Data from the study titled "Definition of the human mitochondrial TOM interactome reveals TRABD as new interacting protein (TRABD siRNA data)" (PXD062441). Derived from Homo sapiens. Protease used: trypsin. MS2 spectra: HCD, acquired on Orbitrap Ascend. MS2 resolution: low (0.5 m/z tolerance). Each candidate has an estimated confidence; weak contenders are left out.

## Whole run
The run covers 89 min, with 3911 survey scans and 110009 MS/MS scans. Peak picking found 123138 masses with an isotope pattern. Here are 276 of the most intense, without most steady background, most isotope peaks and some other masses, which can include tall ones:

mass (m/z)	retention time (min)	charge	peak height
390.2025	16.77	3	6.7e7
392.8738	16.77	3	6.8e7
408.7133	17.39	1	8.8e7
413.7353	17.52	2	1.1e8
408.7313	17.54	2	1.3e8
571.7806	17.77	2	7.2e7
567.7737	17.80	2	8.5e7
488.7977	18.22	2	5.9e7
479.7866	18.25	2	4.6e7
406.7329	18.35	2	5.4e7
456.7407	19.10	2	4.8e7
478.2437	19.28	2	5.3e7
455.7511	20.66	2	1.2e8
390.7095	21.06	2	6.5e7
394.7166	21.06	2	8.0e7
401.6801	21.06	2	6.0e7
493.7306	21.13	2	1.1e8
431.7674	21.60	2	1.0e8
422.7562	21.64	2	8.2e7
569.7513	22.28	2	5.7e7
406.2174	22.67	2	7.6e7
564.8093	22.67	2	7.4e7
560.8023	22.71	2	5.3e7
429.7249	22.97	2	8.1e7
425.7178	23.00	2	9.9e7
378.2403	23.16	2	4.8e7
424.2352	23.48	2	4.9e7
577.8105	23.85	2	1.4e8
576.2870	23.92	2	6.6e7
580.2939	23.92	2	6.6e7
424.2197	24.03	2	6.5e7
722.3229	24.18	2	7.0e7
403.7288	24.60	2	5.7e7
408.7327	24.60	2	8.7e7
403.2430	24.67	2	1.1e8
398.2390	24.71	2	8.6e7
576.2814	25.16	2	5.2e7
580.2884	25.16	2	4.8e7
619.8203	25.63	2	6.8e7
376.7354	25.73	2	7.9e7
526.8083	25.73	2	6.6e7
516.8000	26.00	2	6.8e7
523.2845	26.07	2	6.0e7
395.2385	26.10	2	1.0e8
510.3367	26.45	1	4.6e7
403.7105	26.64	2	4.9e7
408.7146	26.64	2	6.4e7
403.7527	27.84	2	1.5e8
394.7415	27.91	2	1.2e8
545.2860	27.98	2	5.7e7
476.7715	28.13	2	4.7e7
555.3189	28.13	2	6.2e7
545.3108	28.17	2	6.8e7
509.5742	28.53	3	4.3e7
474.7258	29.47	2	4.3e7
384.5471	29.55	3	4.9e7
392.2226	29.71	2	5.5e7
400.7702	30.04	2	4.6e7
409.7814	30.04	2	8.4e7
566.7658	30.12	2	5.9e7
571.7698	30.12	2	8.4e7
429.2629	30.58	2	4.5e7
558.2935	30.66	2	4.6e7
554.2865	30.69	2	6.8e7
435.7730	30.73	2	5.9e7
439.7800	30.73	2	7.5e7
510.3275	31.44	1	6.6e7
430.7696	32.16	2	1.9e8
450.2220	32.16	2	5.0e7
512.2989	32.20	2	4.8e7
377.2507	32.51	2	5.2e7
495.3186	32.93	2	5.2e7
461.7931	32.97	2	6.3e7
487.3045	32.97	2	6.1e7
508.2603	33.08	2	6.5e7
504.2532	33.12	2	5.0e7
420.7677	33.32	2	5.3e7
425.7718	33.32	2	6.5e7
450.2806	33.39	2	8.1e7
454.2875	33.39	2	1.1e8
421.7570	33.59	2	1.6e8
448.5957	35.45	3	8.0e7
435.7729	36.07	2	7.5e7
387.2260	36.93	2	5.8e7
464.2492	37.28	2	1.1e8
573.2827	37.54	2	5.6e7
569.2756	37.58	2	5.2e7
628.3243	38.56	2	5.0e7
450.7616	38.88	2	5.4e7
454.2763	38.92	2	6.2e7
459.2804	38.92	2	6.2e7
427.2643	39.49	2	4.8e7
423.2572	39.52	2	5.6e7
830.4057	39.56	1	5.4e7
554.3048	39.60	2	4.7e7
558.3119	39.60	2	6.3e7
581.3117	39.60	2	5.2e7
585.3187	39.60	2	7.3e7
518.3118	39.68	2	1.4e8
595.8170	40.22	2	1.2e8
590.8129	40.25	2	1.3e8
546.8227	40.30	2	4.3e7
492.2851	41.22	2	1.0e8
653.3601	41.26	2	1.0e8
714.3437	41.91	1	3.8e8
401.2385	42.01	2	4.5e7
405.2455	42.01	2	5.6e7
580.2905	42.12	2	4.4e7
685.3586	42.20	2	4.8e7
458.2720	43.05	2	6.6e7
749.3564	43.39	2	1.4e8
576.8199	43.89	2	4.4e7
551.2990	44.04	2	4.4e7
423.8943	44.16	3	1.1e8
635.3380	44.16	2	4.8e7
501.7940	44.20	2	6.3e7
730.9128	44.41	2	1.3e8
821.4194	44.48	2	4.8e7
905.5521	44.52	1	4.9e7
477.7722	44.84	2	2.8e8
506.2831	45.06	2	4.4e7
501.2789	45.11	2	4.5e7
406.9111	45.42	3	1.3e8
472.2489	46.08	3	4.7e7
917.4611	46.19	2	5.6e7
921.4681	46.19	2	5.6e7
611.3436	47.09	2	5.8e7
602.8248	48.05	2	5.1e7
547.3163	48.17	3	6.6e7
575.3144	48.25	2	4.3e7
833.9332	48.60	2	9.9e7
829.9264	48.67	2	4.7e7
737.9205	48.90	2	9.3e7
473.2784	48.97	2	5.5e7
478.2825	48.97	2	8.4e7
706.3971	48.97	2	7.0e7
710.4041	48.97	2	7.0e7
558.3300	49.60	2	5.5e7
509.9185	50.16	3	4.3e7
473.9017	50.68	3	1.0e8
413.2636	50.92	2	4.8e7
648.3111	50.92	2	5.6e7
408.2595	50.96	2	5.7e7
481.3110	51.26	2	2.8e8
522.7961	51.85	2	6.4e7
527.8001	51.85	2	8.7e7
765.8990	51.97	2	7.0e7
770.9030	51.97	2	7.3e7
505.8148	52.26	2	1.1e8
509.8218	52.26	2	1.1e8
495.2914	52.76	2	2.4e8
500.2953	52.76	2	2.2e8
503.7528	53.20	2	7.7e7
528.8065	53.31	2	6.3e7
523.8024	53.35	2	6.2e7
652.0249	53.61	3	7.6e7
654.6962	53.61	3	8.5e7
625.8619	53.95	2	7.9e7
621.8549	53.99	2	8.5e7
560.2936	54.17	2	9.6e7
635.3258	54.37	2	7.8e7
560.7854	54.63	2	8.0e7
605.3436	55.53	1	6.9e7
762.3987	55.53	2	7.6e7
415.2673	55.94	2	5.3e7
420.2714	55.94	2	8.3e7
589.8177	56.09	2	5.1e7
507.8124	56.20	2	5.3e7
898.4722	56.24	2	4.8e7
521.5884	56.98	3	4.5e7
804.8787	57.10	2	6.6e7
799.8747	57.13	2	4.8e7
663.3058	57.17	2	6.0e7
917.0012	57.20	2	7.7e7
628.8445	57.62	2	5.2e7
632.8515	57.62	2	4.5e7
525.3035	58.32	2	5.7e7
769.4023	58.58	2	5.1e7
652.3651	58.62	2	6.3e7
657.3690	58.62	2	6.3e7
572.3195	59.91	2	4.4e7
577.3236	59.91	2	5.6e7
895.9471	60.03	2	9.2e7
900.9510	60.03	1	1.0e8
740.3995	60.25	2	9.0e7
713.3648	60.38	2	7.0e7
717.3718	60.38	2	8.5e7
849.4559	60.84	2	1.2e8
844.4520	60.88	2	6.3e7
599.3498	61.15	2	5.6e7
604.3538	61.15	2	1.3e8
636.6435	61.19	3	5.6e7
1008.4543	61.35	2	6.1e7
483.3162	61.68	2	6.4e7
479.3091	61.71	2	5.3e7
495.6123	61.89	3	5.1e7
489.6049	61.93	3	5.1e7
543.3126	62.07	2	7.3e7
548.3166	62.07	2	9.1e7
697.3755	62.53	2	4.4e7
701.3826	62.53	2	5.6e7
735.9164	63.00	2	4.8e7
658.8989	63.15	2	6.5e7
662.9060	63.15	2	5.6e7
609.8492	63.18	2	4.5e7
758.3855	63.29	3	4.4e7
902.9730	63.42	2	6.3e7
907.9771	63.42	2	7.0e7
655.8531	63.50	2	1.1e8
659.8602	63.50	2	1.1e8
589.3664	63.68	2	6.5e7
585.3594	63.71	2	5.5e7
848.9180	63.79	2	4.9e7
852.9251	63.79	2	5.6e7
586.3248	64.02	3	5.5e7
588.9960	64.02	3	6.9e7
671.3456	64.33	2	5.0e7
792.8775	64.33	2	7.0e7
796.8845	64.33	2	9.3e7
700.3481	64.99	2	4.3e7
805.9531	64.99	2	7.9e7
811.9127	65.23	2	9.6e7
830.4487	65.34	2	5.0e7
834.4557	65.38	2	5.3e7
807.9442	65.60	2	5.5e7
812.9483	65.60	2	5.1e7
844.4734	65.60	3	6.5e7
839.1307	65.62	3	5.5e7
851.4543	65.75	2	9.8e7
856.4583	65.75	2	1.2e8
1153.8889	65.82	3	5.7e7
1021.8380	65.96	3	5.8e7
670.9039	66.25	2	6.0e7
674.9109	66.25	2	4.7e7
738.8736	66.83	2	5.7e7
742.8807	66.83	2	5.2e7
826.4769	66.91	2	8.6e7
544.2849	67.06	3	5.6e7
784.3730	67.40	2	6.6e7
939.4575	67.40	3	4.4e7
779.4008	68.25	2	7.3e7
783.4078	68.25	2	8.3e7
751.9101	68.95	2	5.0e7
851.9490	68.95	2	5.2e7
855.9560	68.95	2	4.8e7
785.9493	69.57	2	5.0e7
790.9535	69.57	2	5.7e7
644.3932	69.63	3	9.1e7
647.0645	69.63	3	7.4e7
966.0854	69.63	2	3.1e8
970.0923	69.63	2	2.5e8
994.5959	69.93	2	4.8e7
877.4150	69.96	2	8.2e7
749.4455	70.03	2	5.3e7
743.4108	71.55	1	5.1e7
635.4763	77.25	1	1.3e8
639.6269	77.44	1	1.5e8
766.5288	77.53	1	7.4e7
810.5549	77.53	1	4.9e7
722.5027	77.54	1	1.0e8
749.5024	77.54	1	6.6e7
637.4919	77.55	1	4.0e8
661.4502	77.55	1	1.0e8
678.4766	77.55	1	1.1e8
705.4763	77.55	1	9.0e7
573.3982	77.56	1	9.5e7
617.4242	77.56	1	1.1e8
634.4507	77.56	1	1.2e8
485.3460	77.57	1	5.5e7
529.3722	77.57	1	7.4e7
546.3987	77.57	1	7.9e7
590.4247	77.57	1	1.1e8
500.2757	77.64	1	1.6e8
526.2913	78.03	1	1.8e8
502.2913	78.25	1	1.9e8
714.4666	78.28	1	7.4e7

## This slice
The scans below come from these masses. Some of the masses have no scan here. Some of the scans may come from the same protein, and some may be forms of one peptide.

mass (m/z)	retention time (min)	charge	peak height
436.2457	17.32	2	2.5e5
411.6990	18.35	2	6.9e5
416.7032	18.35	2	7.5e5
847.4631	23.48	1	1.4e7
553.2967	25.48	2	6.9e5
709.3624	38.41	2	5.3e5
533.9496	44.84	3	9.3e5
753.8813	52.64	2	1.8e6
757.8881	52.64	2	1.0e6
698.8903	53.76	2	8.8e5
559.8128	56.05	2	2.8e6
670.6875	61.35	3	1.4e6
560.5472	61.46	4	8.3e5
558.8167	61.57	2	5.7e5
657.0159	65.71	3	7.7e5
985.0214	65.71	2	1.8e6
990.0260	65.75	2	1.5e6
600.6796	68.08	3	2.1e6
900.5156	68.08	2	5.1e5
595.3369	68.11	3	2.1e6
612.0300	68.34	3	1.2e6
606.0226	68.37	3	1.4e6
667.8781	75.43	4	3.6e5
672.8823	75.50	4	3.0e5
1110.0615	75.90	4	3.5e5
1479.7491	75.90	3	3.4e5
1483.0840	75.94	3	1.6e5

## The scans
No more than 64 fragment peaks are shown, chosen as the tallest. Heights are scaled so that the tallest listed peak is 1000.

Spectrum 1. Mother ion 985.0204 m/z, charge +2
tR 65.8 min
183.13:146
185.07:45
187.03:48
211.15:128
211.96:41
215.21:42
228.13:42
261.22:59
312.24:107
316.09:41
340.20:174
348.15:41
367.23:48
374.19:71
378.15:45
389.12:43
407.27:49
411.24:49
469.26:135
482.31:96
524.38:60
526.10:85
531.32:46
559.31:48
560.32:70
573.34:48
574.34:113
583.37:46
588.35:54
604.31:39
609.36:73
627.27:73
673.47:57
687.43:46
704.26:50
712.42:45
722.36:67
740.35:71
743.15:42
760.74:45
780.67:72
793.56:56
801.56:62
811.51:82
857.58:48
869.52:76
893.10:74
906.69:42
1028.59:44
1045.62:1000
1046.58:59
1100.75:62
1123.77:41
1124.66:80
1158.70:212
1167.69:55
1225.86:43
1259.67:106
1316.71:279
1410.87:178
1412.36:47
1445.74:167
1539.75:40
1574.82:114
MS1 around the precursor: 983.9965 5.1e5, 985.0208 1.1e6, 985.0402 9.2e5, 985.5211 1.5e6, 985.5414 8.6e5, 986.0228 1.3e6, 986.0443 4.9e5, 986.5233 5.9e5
Fragment annotation:
y3 +AQR 374.19
y5 +AE 574.34
y6 +L 687.43
y7 +N 801.56
y9 +PF 1045.62
y10 +L 1158.70
y11 +T 1259.67
y12 +G 1316.71
y13 +E 1445.74
y14 +E 1574.82
y16^2 +PL 893.10
b2 +IA 185.07
b5 +PLE 524.38
b8 +EGT 811.51
y9-NH3 1028.59
b8-H2O 793.56
a4 367.23
y9 M+1 1046.58
Match: IAPLEEGTLPFNLAEAQR
Posterior probability: 0.99
From: Electrogenic aspartate/glutamate antiporter SLC25A13, mitochondrial (SLC25A13, Q9UJS0)

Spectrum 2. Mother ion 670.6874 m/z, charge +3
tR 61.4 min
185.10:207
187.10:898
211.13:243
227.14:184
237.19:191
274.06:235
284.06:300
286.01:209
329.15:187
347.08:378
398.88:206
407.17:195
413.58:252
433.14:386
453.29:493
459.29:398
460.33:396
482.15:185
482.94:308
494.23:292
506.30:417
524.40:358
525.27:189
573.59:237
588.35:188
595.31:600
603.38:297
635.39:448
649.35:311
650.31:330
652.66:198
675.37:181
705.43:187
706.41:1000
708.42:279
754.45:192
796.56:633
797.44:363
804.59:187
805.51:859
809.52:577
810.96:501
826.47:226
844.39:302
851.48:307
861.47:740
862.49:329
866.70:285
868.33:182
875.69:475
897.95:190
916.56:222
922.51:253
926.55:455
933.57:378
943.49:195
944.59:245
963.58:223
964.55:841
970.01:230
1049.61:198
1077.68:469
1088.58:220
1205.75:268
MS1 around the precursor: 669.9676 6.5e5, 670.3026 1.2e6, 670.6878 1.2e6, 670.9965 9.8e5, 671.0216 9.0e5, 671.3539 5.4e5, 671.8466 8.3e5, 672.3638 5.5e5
Fragment annotation:
y1 +R(+10) 185.10
y4 +SAY 506.30
y5 +E 635.39
y6 +A 706.41
y7 +V 805.51
y8 +Q 933.57
y16^2 897.95
y17^2 +G 926.55
y18^2 +S 970.01
b9 851.48
b10 +L 964.55
b10^2 482.94
b11 +L 1077.68
b12 +Q 1205.75
b12^2 603.38
b16^2 796.56
y8-NH3 916.56
Match: ASGDSAR(+10)PVLLQVAESAYR(+10)
Posterior probability: 0.99
From: Electrogenic aspartate/glutamate antiporter SLC25A13, mitochondrial (SLC25A13, Q9UJS0)

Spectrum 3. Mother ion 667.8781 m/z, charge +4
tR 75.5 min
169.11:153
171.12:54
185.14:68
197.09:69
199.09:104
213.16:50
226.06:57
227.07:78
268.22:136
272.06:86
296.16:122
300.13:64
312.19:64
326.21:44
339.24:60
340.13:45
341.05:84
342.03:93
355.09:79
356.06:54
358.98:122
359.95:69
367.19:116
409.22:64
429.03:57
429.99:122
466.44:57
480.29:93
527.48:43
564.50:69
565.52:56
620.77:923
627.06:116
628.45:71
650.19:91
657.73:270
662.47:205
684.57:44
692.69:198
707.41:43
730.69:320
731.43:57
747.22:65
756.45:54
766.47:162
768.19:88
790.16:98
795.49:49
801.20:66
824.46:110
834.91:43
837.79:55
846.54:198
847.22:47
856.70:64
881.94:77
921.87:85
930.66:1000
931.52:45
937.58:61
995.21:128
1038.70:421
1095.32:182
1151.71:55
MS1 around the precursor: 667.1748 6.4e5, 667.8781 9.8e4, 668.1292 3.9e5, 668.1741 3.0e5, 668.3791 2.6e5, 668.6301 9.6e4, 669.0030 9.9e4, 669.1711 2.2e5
Fragment annotation:
y2 +PR 272.06
y11^2 627.06
y14^2 +AHA 766.47
y15^2 +C(cam) 846.54
y16^2 +A 881.94
y17^2 +P 930.66
y17^3 620.77
y18^2 +E 995.21
y19^2 +S 1038.70
y20^2 +L 1095.32
y21^2 +L 1151.71
y21^3 768.19
b2 +AP 169.11
b3 +V 268.22
b4 +V 367.19
b5 +L 480.29
y12^2 or b7-H2O 662.47
y20^3 or y13^2 730.69
Match: APVVLLSEPAC(cam)AHALEALATLLRPR
Posterior probability: 0.99
From: 2-(3-amino-3-carboxypropyl)histidine synthase subunit 2 (DPH2, Q9BQC3)

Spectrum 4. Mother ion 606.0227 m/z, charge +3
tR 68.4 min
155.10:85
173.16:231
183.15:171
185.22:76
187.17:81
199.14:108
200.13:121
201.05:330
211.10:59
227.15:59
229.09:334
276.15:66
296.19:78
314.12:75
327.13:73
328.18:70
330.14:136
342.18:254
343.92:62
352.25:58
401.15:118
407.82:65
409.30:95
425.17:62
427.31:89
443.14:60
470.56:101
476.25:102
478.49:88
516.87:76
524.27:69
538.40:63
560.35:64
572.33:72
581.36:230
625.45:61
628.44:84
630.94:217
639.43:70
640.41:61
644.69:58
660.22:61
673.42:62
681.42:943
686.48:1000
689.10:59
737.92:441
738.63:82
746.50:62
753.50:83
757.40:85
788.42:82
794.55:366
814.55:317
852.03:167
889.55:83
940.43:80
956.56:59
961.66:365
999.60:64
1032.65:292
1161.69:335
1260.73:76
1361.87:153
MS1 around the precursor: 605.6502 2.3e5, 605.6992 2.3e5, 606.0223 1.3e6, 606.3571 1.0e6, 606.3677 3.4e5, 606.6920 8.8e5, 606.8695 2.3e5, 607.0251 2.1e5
Fragment annotation:
y2 +TR 276.15
y4 +LS 476.25
y6 +PI 686.48
y6^2 343.92
y7 +K 814.55
y7^2 407.82
y8 +F 961.66
y9 +A 1032.65
y9^2 516.87
y10 +E 1161.69
y10^2 581.36
y11 +V 1260.73
y11^2 630.94
y12 +T 1361.87
y12^2 681.42
y13^2 +I 737.92
y14^2 +L 794.55
y15^2 +D 852.03
b2 +LD 229.09
b3 +L 342.18
b2-H2O 211.10
b5-H2O 538.40
a2 201.05
a4 427.31
Match: LDLITVEAFKPILSTR
Posterior probability: 0.99
From: Proteasome assembly chaperone 1 (PSMG1, O95456)

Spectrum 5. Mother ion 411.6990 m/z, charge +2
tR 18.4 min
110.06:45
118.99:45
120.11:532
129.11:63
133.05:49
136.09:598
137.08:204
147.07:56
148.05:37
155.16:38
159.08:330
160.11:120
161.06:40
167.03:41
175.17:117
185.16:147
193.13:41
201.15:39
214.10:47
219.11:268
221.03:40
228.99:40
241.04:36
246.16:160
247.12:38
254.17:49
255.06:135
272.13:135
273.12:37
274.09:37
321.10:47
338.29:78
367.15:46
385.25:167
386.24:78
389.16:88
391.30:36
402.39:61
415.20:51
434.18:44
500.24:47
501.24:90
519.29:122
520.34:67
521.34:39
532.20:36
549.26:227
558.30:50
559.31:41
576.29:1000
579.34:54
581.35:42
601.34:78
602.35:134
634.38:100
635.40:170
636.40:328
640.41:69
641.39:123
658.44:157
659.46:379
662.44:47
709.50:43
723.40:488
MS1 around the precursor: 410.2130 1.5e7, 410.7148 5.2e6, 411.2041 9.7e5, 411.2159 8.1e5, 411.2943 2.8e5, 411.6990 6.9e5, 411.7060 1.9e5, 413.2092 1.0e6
Fragment annotation:
y1 +R 175.17
y2 +P 272.13
y4 +SC(cam) 519.29
y5 +G 576.29
y6 +F 723.40
b4 391.30
y2-H2O 254.17
y3-NH3 415.20
y4-H2O 501.24
y5-H2O 558.30
a2 219.11
imm(F) 120.11
Match: VFGSC(cam)PR
Posterior probability: 0.99
From: Proteasome assembly chaperone 1 (PSMG1, O95456)

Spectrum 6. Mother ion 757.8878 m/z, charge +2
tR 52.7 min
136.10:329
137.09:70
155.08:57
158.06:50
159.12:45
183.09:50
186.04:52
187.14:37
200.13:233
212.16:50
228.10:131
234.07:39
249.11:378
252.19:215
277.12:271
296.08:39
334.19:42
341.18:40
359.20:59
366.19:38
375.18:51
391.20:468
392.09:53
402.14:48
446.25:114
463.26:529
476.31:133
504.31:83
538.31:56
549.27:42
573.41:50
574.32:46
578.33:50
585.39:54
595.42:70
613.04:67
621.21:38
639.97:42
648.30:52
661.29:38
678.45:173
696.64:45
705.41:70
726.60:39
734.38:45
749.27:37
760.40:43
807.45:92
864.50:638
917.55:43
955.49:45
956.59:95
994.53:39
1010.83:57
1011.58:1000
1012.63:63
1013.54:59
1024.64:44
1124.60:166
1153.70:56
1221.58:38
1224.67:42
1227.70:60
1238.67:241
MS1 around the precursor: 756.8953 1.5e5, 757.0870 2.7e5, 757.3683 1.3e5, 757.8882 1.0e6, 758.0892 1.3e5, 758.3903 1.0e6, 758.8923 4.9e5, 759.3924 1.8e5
Fragment annotation:
y1 +K(+8) 155.08
y2 +P 252.19
y3 +N 366.19
y4 +P 463.26
y6 +SQ 678.45
y7 +E 807.45
y8 +G 864.50
y9 +F 1011.58
y10 +I 1124.60
y11 +N 1238.67
b2 +YL 277.12
b3 +N 391.20
b4 +I 504.31
y4-NH3 446.25
y5-H2O 573.41
y6-NH3 661.29
y9-NH3 994.53
y11-NH3 1221.58
a2 249.11
a4 476.31
b3 M+1 392.09
y9 M+1 1012.63
Match: YLNIFGESQPNPK(+8)
Posterior probability: 0.99
From: Electrogenic aspartate/glutamate antiporter SLC25A13, mitochondrial (SLC25A13, Q9UJS0)

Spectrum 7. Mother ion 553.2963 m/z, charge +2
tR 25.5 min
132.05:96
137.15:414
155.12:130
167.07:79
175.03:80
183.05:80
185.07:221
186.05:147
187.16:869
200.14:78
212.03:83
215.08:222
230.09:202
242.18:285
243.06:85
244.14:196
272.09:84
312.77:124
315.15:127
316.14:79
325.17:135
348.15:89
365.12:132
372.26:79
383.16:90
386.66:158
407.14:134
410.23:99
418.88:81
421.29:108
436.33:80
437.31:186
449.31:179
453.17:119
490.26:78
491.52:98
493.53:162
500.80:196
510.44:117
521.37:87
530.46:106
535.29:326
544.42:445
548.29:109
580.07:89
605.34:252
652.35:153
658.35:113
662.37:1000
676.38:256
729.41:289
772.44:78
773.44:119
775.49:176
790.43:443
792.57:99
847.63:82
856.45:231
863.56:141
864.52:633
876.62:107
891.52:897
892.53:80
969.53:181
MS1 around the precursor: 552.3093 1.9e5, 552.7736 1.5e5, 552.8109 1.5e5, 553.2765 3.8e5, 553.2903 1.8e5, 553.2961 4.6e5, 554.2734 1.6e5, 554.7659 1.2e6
Fragment annotation:
y1 +R(+10) 185.07
y2 +Y 348.15
y3 +T 449.31
y4 +V 548.29
y5 +G 605.34
y6 +G 662.37
y7 +Q 790.43
y8 +T 891.52
b2 +TL 215.08
y1-H2O 167.07
y7-H2O 772.44
y7-NH3 773.44
a2 187.16
precursor-H2O^2 544.42
y8 M+1 892.53
Match: TLTQGGVTYR(+10)
Posterior probability: 0.99
From: Four and a half LIM domains protein 3 (FHL3, Q13643)

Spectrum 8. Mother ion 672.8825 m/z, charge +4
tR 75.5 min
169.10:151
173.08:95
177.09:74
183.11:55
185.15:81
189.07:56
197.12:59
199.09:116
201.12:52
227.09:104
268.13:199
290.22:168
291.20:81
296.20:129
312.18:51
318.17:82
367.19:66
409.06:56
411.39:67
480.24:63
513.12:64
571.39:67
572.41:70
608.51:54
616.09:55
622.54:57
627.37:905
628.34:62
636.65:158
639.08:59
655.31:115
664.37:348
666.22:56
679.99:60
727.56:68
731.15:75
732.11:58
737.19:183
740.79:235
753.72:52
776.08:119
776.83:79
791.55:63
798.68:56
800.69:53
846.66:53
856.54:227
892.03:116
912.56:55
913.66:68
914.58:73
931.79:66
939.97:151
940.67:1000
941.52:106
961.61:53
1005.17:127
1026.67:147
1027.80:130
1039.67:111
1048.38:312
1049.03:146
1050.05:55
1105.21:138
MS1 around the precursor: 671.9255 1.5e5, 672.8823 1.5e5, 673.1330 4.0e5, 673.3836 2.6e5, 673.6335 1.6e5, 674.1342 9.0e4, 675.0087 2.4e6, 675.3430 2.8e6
Against scan 3, this peptide measures about 20.02 Da heavier. Shared peaks include scan 3's b2, b3 and b4. Moved by the same mass, divided by the ion's charge: that scan's y16^2 to 892.03, y17^2 to 940.67, y17^3 to 627.37, y18^2 to 1005.17, y19^2 to 1048.38.
Fragment annotation:
y1 +R(+10) 185.15
y7 846.66
y13^2 740.79
y16^2 +AC(cam)A 892.03
y17^2 +P 940.67
y17^3 627.37
y18^2 +E 1005.17
y19^2 +S 1048.38
y20^2 +L 1105.21
y20^3 737.19
b2 +AP 169.10
b3 +V 268.13
b4 +V 367.19
y19-H2O^2 1039.67
b8-H2O 791.55
y15^2 or b17-H2O^2 856.54
Match: APVVLLSEPAC(cam)AHALEALATLLR(+10)PR(+10)
Posterior probability: 0.99
From: 2-(3-amino-3-carboxypropyl)histidine synthase subunit 2 (DPH2, Q9BQC3)

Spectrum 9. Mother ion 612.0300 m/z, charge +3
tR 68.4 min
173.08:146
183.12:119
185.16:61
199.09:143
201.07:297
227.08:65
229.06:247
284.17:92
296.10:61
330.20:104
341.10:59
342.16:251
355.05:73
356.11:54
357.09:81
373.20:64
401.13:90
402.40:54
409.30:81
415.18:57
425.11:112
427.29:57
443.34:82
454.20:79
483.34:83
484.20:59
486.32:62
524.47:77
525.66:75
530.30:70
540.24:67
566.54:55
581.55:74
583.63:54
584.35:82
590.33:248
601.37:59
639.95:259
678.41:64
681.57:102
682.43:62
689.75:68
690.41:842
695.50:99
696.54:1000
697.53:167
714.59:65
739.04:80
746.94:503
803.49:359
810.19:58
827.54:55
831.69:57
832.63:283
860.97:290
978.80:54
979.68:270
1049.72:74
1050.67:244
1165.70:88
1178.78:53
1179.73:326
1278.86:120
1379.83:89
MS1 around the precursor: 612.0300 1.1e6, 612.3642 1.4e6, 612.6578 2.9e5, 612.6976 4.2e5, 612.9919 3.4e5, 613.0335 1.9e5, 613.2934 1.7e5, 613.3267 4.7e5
Compared with scan 4, the neutral mass is about 18.02 Da heavier. Recurring here: scan 4's b2 and b3. Shifted by that mass, divided by the ion's charge: scan 4's y7 to 832.63, y8 to 979.68, y9 to 1050.67, y10 to 1179.73, y10^2 to 590.33.
Fragment annotation:
y1 +R(+10) 185.16
y3 +ST 373.20
y4 +L 486.32
y6 +PI 696.54
y7 +K(+8) 832.63
y8 +F 979.68
y9 +A 1050.67
y10 +E 1179.73
y10^2 590.33
y11 +V 1278.86
y11^2 639.95
y12 +T 1379.83
y12^2 690.41
y13^2 +I 746.94
y14^2 +L 803.49
y15^2 +D 860.97
b2 +LD 229.06
b3 +L 342.16
y6-H2O 678.41
y12-H2O^2 681.57
y6 M+1 697.53
Match: LDLITVEAFK(+8)PILSTR(+10)
Posterior probability: 0.99
From: Proteasome assembly chaperone 1 (PSMG1, O95456)

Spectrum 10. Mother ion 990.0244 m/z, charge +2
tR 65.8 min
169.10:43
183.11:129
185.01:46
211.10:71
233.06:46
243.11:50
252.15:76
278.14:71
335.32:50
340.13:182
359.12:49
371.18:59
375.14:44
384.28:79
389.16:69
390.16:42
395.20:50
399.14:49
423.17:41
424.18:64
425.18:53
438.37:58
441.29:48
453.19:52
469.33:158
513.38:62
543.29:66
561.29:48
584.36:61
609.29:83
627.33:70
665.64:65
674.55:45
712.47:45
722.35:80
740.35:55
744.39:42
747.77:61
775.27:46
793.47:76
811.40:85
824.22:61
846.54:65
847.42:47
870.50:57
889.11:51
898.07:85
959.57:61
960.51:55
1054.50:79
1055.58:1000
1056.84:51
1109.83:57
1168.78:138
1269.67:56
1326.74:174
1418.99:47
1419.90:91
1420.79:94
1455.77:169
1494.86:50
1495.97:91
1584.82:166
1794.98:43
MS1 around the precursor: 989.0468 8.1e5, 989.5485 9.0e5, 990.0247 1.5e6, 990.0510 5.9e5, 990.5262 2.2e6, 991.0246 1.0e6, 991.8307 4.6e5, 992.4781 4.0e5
Compared with scan 1, the neutral mass is about 10.01 Da heavier. Moved by the same mass: that scan's y3 to 384.28, y5 to 584.36, y9 to 1055.58, y11 to 1269.67, y12 to 1326.74.
Fragment annotation:
y3 +AQR(+10) 384.28
y4 +E 513.38
y5 +A 584.36
y9 1055.58
y11 +TL 1269.67
y12 +G 1326.74
y13 +E 1455.77
y14 +E 1584.82
y16^2 +PL 898.07
b4 395.20
b8 or y7 811.40
y10 or b11 1168.78
Match: IAPLEEGTLPFNLAEAQR(+10)
Posterior probability: 0.99
From: Electrogenic aspartate/glutamate antiporter SLC25A13, mitochondrial (SLC25A13, Q9UJS0)

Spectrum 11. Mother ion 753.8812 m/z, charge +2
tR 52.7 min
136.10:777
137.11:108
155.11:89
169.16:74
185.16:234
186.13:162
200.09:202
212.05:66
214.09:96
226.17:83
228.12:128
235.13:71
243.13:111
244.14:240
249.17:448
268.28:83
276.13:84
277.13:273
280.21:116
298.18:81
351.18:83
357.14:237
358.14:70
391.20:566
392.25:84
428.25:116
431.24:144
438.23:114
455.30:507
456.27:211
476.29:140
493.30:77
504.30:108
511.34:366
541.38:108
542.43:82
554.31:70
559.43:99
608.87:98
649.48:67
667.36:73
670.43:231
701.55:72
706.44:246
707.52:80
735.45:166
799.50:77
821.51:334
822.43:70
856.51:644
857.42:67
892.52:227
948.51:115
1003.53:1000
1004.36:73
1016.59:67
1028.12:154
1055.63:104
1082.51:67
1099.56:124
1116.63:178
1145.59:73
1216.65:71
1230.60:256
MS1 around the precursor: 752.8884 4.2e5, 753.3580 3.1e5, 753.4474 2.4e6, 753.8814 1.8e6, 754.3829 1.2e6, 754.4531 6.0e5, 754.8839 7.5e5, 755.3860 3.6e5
Compared with scan 6, the neutral mass is about 8.01 Da lighter. Recurring here: that scan's b2, b3 and b4. Shifted by that mass: scan 6's y2 to 244.14, y4 to 455.30, y6 to 670.43, y7 to 799.50, y8 to 856.51.
Fragment annotation:
y2 +PK 244.14
y4 +PN 455.30
y6 +SQ 670.43
y7 +E 799.50
y8 +G 856.51
y9 +F 1003.53
y10 +I 1116.63
y11 +N 1230.60
b2 +YL 277.13
b3 +N 391.20
b4 +I 504.30
y2-H2O 226.17
y4-NH3 438.23
y9-H2O^2 493.30
y10-NH3 1099.56
a2 249.17
a4 476.29
b3 M+1 392.25
y4 M+1 456.27
y8 M+1 857.42
y9 M+1 1004.36
Match: YLNIFGESQPNPK
Posterior probability: 0.99
From: Electrogenic aspartate/glutamate antiporter SLC25A13, mitochondrial (SLC25A13, Q9UJS0)

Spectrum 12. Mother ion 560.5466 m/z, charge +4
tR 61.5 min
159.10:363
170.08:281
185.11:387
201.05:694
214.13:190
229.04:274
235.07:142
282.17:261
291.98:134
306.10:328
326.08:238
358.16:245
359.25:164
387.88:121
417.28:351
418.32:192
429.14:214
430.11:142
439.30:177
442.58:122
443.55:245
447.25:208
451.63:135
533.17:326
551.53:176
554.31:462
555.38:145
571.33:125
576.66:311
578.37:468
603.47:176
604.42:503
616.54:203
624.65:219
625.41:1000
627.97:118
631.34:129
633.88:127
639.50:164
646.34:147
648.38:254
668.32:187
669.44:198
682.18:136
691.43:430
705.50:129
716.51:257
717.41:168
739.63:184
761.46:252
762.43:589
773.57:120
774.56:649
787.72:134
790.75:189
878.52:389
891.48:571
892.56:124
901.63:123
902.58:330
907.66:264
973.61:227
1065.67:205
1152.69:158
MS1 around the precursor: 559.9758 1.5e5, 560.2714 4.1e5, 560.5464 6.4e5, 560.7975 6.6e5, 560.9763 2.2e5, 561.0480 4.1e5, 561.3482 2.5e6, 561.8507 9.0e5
Fragment annotation:
y1 +R(+10) 185.11
y2 +P 282.17
y3 +K(+8) 418.32
y4 +W 604.42
y6 +GI 774.56
y6^2 387.88
y7 +Q 902.58
y8 +Y 1065.67
y9 +S 1152.69
y9^2 576.66
y10^2 +P 625.41
y10^3 417.28
b5 648.38
b6 +I 761.46
b11^2 669.44
y10-H2O^2 616.54
y15-H2O^2 901.63
b5-NH3 631.34
imm(W) 159.10
Match: WK(+8)PPMIDNPSYQGIWK(+8)PR(+10)
Posterior probability: 0.99
From: Calnexin (CANX, P27824)

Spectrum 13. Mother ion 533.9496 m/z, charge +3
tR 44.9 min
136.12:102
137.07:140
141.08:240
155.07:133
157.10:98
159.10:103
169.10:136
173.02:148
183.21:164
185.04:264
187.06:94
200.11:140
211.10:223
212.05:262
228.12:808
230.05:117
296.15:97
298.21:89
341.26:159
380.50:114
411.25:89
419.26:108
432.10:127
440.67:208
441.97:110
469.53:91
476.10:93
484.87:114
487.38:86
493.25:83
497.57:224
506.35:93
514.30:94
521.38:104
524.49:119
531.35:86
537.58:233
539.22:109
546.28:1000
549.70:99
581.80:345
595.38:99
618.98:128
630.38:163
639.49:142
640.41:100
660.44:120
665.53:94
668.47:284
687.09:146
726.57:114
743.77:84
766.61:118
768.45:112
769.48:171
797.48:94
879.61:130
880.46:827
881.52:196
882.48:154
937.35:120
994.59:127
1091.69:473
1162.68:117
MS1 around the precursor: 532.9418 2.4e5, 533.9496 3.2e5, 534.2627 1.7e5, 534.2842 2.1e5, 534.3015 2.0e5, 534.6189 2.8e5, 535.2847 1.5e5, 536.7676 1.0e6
Fragment annotation:
y1 +K(+8) 155.07
y5 531.35
y6 +H 668.47
y8 +PD 880.46
y8^2 440.67
y9 +N 994.59
y10 +P 1091.69
y10^2 546.28
y11 +A 1162.68
y11^2 581.80
y12^2 +P 630.38
y13^2 +L 687.09
y14^2 +N 743.77
b2 +IN 228.12
b3 +L 341.26
y1-H2O 137.07
y5-NH3 514.30
a2 200.11
imm(Y) 136.12
y8 M+1 881.52
Match: INLPAPNPDHVGGYK(+8)
Posterior probability: 0.99
From: Electrogenic aspartate/glutamate antiporter SLC25A13, mitochondrial (SLC25A13, Q9UJS0)

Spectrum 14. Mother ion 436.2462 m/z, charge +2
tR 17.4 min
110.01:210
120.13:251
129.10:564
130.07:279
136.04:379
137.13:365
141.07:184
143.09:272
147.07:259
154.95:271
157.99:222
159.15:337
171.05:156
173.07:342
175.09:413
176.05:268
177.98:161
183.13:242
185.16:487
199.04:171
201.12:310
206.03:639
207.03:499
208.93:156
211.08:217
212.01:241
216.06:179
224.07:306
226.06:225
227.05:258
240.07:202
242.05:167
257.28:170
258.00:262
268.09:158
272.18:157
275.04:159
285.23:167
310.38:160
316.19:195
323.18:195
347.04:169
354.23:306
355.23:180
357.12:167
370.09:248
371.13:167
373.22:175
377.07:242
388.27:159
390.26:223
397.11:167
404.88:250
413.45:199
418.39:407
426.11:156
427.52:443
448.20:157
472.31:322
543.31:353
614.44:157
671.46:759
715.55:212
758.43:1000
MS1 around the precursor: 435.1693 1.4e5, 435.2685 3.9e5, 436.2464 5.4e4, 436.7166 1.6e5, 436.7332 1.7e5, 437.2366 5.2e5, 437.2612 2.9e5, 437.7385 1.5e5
Fragment annotation:
y1 +R(+10) 185.16
y3 +ST 373.22
y4 +V 472.31
y5 +A 543.31
y5^2 272.18
y6 +A 614.44
y7 +G 671.46
y8 +S 758.43
b2 +LS 201.12
b2-H2O 183.13
b3-H2O 240.07
a2 173.07
precursor-H2O^2 427.52
Match: LSGAAVSTR(+10)
Posterior probability: 0.99
From: KH homology domain-containing protein 4 (KHDC4, Q7Z7F0)

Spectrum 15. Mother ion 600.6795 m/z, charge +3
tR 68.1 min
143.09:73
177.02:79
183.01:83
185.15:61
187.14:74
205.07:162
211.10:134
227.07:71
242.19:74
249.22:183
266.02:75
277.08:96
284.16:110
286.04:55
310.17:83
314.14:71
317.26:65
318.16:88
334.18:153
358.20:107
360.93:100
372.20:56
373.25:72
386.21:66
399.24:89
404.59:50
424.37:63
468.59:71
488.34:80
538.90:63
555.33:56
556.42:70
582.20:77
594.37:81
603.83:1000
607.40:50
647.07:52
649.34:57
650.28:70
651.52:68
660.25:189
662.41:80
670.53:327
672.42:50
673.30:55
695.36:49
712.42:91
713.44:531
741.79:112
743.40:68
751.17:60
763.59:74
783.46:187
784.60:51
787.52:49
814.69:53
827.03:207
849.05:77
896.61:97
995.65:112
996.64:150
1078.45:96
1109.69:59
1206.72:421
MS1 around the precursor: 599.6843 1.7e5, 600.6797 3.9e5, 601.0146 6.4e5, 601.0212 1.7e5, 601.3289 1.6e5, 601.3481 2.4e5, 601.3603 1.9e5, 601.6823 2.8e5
Fragment annotation:
y2 +SK(+8) 242.19
y7 713.44
y8^3 +K(+8) 284.16
y9 +F 996.64
y10 +L 1109.69
y10^2 555.33
y11 +P 1206.72
y11^2 603.83
y12^2 +L 660.25
y13^2 +Y 741.79
y15^2 +GL 827.03
b2 +FG 205.07
b3 +L 318.16
b5 +YL 594.37
y7-H2O 695.36
b2-H2O 187.14
b6-H2O 673.30
a2 177.02
Match: FGLYLPLFK(+8)PSVSTSK(+8)
Posterior probability: 0.99
From: Electrogenic aspartate/glutamate antiporter SLC25A13, mitochondrial (SLC25A13, Q9UJS0)

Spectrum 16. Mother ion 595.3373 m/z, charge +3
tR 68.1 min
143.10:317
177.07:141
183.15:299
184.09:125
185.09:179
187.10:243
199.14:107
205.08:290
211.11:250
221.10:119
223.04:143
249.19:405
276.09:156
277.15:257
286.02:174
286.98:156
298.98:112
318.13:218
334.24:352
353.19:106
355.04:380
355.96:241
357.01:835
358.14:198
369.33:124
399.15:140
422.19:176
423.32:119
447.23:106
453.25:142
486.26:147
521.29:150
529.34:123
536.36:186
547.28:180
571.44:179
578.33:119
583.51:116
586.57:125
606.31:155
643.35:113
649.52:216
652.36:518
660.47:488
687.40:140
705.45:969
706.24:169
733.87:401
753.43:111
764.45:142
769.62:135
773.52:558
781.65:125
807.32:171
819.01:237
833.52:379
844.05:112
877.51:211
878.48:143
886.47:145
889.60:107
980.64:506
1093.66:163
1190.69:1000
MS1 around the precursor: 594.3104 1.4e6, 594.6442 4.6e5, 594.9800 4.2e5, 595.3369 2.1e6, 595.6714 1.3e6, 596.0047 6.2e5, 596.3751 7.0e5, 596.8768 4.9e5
Against scan 15, the neutral mass is about 16.03 Da lighter. The peaks in common include scan 15's b2. Moved by the same mass, divided by the ion's charge: that scan's y9 to 980.64, y10 to 1093.66, y10^2 to 547.28, y11 to 1190.69, y12^2 to 652.36.
Fragment annotation:
y4 422.19
y5 +V 521.29
y7 +PS 705.45
y7^2 353.19
y8 +K 833.52
y9 +F 980.64
y10 +L 1093.66
y10^2 547.28
y11 +P 1190.69
y12^2 +L 652.36
y13^2 +Y 733.87
y15^2 +GL 819.01
b2 +FG 205.08
y7-H2O 687.40
y14-H2O^2 781.65
b2-H2O 187.10
a2 177.07
a4 453.25
Match: FGLYLPLFKPSVSTSK
Posterior probability: 0.99
From: Electrogenic aspartate/glutamate antiporter SLC25A13, mitochondrial (SLC25A13, Q9UJS0)

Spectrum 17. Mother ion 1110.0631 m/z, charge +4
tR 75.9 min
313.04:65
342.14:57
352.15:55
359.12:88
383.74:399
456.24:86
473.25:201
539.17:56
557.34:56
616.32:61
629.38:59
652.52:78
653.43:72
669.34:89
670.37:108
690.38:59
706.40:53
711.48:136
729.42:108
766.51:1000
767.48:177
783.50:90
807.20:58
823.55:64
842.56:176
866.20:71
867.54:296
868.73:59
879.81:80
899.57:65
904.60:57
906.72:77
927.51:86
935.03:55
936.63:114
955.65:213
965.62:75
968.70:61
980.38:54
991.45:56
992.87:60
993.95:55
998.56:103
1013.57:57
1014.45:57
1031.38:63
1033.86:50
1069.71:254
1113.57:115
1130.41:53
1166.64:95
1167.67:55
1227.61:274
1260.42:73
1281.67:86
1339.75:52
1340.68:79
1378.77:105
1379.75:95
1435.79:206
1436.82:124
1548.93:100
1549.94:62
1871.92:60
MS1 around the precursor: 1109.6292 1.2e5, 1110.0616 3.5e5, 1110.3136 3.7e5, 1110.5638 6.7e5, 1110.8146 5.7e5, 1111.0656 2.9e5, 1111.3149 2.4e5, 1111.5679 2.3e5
Fragment annotation:
y3 +PSR 359.12
y4 +N 473.25
y6 +PV 669.34
y7 +P 766.51
y7^2 383.74
y8 +T 867.54
y9 +M 998.56
y10 +D 1113.57
y10^2 557.34
y11 +N 1227.61
y12 +L 1340.68
b3 +THL 352.15
b5 +YT 616.32
b6 +L 729.42
b7 +I 842.56
b8 +L 955.65
b9 +N 1069.71
b10 +P 1166.64
b11 +D 1281.67
b15^2 879.81
b16 +I 1871.92
b16^2 936.63
y3-NH3 342.14
y4-NH3 456.24
b6-H2O 711.48
b12-NH3 1378.77
a8 or b16-H2O^2 927.51
b26^2 or y13-H2O 1435.79
y7 M+1 767.48
y8 M+1 868.73
b10 M+1 1167.67
b12-NH3 M+1 1379.75
Match: THLYTLILNPDNSFEILVDQSVVNSGNLLNDMTPPVNPSR
Posterior probability: 0.99
From: Calnexin (CANX, P27824)

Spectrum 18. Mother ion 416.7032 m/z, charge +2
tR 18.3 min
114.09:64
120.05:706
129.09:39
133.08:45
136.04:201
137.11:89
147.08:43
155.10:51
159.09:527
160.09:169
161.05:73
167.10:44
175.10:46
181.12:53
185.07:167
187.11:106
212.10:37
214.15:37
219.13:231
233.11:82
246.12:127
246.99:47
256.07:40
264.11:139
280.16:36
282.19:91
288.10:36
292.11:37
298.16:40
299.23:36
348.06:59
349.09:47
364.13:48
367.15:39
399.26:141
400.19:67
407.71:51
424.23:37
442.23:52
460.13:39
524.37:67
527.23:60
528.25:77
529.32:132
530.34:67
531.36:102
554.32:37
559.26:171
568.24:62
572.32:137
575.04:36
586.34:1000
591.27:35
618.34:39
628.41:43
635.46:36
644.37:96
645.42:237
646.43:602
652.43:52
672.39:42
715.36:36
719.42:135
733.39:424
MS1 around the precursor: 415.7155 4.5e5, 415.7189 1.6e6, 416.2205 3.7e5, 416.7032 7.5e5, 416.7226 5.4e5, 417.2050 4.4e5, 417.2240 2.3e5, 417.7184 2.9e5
Relative to scan 5, the neutral mass is about 10.01 Da heavier. Shifted by that mass: scan 5's y1 to 185.07, y2 to 282.19, y4 to 529.32, y5 to 586.34, y6 to 733.39.
Fragment annotation:
y1 +R(+10) 185.07
y2 +P 282.19
y3 +C(cam) 442.23
y4 +S 529.32
y5 +G 586.34
y6 +F 733.39
y3-H2O 424.23
y5-H2O 568.24
y6-H2O 715.36
a2 219.13
imm(F) 120.05
Match: VFGSC(cam)PR(+10)
Posterior probability: 0.99
From: Proteasome assembly chaperone 1 (PSMG1, O95456)

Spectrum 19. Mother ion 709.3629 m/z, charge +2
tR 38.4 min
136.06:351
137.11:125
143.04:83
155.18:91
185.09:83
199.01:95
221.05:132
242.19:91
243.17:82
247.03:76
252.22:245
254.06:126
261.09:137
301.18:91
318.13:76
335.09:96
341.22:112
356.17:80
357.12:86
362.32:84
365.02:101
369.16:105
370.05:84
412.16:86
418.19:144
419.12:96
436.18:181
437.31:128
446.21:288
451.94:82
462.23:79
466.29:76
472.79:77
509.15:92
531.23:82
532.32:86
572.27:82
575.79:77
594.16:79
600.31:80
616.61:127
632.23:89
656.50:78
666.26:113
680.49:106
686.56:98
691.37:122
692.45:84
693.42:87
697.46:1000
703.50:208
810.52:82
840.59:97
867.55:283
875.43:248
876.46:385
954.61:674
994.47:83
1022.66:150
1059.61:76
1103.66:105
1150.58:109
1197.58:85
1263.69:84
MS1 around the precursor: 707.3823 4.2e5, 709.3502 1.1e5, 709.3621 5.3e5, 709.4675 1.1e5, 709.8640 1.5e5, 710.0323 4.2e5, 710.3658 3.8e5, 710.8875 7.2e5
Fragment annotation:
y1 +K(+8) 155.18
y2 +P 252.22
y4 +GQ 437.31
y5 +Y 600.31
y6 +P 697.46
y7 +I 810.52
y8 +G 867.55
y9 +S 954.61
y12 +SGV 1197.58
b2 +YG 221.05
b13 1263.69
y3-H2O 362.32
b5-H2O 446.21
a5 436.18
a8 693.42
Match: YGSGVSGIPYGQPK(+8)
Posterior probability: 0.99
From: Sialidase-1 (NEU1, Q99519)

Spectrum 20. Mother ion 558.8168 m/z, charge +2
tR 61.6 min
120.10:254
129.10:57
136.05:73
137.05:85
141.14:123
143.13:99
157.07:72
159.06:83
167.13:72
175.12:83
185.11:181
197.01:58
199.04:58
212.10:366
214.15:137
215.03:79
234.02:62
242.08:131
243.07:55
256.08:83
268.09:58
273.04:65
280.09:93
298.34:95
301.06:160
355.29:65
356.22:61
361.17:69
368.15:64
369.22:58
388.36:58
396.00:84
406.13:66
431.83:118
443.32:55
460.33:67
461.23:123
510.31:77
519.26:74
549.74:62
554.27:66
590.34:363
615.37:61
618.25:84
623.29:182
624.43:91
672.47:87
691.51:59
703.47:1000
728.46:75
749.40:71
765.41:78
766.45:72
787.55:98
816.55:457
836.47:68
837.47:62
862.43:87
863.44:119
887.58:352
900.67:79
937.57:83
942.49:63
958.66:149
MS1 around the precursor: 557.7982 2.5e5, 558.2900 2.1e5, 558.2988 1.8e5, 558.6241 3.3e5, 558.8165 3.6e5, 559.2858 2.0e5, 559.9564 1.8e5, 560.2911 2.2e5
Fragment annotation:
y1 +R(+10) 185.11
y2 +L 298.34
y3 +Y 461.23
y4 +E 590.34
y5 +L 703.47
y6 +I 816.55
y7 +A 887.58
y8 +A 958.66
b2 +GT 159.06
b4 +AA 301.06
y1-H2O 167.13
y3-H2O 443.32
b2-H2O 141.14
b3-H2O 212.10
imm(Y) 136.05
Match: GTAAILEYLR(+10)
Posterior probability: 0.99
From: Leucine-rich repeat-containing protein 40 (LRRC40, Q9H9A6)

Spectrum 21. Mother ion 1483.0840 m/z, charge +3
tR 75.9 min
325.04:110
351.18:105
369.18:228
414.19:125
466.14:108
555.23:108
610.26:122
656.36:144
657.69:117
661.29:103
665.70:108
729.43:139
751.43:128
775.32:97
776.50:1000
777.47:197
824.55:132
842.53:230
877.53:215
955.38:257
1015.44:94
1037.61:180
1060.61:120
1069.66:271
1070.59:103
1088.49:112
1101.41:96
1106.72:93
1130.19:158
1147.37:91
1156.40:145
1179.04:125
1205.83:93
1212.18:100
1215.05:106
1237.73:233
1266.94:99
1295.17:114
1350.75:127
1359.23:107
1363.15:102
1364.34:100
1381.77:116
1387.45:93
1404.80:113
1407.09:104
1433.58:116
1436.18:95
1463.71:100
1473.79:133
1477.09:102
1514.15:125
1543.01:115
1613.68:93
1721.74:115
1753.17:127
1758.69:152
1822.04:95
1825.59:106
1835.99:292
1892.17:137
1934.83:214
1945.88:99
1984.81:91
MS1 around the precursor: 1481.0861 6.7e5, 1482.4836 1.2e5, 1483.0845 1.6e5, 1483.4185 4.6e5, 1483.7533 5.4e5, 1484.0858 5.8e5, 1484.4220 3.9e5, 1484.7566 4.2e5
Relative to scan 17, this peptide measures about 10.01 Da heavier. Shared peaks include that scan's b6, b7 and b9. Shifted by that mass: that scan's y3 to 369.18, y7 to 776.50, y8 to 877.53, y11 to 1237.73, y12 to 1350.75.
Fragment annotation:
y3 +PSR(+10) 369.18
y7 776.50
y8 +T 877.53
y11 +NDM 1237.73
y12 +L 1350.75
y13 +L 1463.71
y17 1835.99
b6 729.43
b7 +I 842.53
b9 +LN 1069.66
b26^2 1436.18
y3-H2O 351.18
b7-H2O 824.55
precursor-H2O^3 1477.09
y7 M+1 777.47
b9 M+1 1070.59
Match: THLYTLILNPDNSFEILVDQSVVNSGNLLNDMTPPVNPSR(+10)
Posterior probability: 0.90
From: Calnexin (CANX, P27824)

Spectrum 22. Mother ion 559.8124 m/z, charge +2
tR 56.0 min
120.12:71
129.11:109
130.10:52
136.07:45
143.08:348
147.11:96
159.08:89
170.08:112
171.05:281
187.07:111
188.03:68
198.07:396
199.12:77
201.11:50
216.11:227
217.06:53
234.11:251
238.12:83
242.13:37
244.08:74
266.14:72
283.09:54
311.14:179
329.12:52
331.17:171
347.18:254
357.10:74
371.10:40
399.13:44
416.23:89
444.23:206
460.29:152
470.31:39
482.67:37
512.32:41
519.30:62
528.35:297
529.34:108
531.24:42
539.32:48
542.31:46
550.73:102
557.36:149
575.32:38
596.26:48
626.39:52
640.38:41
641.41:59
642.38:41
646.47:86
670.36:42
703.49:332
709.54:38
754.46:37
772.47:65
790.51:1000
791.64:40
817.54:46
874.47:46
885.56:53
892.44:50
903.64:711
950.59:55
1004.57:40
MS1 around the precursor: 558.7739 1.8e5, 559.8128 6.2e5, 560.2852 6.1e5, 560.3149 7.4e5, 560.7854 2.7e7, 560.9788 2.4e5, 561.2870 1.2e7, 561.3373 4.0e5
Fragment annotation:
y1 +K 147.11
y2 +S 234.11
y3 +L 347.18
y4 +I 460.29
y5 +W 646.47
y6 +G 703.49
y7 +S 790.51
y8 +L 903.64
y9 +T 1004.57
b2 +(cam)-GT 216.11
b3 +L 329.12
b4 +S 416.23
y1-H2O 129.11
b2-H2O 198.07
b3-H2O 311.14
b6-H2O 641.41
b7-H2O 754.46
precursor-H2O^2 550.73
imm(W) 159.08
y7 M+1 791.64
Match: (cam)-GTLSGWILSK
Posterior probability: 0.60
From: Calnexin (CANX, P27824), if the peptide is right

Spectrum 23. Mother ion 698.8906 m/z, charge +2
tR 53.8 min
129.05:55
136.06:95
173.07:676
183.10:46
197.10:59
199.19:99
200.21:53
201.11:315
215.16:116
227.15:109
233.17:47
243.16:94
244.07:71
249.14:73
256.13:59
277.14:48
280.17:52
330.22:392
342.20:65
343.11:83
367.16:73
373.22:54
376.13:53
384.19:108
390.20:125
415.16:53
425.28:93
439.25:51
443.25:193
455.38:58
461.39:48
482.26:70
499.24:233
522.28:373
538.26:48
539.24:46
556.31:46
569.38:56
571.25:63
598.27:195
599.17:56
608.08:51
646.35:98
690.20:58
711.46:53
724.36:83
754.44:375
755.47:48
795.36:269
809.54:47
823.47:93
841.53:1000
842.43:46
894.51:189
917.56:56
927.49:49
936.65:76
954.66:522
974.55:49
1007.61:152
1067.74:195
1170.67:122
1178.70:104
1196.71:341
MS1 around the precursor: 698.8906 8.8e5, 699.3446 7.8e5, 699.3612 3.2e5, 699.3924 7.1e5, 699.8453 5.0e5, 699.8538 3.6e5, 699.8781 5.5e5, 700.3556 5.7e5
Fragment annotation:
y2 +TK(+8) 256.13
y3 +Q 384.19
y4 +D 499.24
y5 +V 598.27
y7 +GV 754.44
y8 +S 841.53
y9 +L 954.66
y10 +L 1067.74
y11 +E 1196.71
b2 +TV 201.11
b3 +E 330.22
b4 +L 443.25
b5 +L 556.31
y3-NH3 367.16
y4-NH3 482.26
y8-H2O 823.47
y9-H2O 936.65
y11-H2O 1178.70
b2-H2O 183.10
b4-H2O 425.28
b5-H2O 538.26
a2 173.07
y5 M+1 599.17
y7 M+1 755.47
y8 M+1 842.43
Match: TVELLSGVVDQTK(+8)
Posterior probability: 0.99
From: Electrogenic aspartate/glutamate antiporter SLC25A13, mitochondrial (SLC25A13, Q9UJS0)

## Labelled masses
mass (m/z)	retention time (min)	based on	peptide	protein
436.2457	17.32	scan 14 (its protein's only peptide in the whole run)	LSGAAVSTR(+10)	KHDC4 (rests on one peptide)
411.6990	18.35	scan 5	VFGSC(cam)PR	PSMG1
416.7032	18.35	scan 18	VFGSC(cam)PR(+10)	PSMG1
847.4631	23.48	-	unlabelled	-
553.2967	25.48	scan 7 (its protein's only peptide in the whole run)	TLTQGGVTYR(+10)	FHL3 (rests on one peptide)
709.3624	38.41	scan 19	YGSGVSGIPYGQPK(+8)	NEU1
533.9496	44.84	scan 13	INLPAPNPDHVGGYK(+8)	SLC25A13
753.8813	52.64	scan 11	YLNIFGESQPNPK	SLC25A13
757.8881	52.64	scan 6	YLNIFGESQPNPK(+8)	SLC25A13
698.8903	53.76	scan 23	TVELLSGVVDQTK(+8)	SLC25A13
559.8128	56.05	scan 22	(cam)-GTLSGWILSK (uncertain)	CANX, if the peptide is right
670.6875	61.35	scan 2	ASGDSAR(+10)PVLLQVAESAYR(+10)	SLC25A13
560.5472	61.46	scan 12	WK(+8)PPMIDNPSYQGIWK(+8)PR(+10)	CANX
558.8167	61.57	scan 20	GTAAILEYLR(+10)	LRRC40
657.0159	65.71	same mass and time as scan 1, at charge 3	IAPLEEGTLPFNLAEAQR	SLC25A13
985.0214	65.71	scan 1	IAPLEEGTLPFNLAEAQR	SLC25A13
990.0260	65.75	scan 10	IAPLEEGTLPFNLAEAQR(+10)	SLC25A13
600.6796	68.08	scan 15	FGLYLPLFK(+8)PSVSTSK(+8)	SLC25A13
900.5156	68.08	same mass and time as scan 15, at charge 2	FGLYLPLFK(+8)PSVSTSK(+8)	SLC25A13
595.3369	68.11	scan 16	FGLYLPLFKPSVSTSK	SLC25A13
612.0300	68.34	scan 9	LDLITVEAFK(+8)PILSTR(+10)	PSMG1
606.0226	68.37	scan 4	LDLITVEAFKPILSTR	PSMG1
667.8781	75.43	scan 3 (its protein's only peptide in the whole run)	APVVLLSEPAC(cam)AHALEALATLLRPR	DPH2 (rests on one peptide)
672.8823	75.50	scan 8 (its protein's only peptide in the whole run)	APVVLLSEPAC(cam)AHALEALATLLR(+10)PR(+10)	DPH2 (rests on one peptide)
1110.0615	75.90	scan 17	THLYTLILNPDNSFEILVDQSVVNSGNLLNDMTPPVNPSR	CANX
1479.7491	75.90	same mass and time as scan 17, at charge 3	THLYTLILNPDNSFEILVDQSVVNSGNLLNDMTPPVNPSR	CANX
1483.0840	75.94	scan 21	THLYTLILNPDNSFEILVDQSVVNSGNLLNDMTPPVNPSR(+10)	CANX

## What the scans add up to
- Scans 1, 2, 6, 10, 11, 13, 15, 16 and 23: 6 peptides of Electrogenic aspartate/glutamate antiporter SLC25A13, mitochondrial (SLC25A13, Q9UJS0). These scans cover residues 44-69, 293-310, 313-331, 627-641 and 654-669 of its 675 residues.
- Scans 4, 5, 9 and 18: 2 peptides of Proteasome assembly chaperone 1 (PSMG1, O95456). These scans cover residues 153-159 and 242-257 of its 288 residues.
- Scans 12, 17 and 21: 2 peptides of Calnexin (CANX, P27824). These scans cover residues 235-274 and 383-400 of its 592 residues. Scan 22 may belong here too.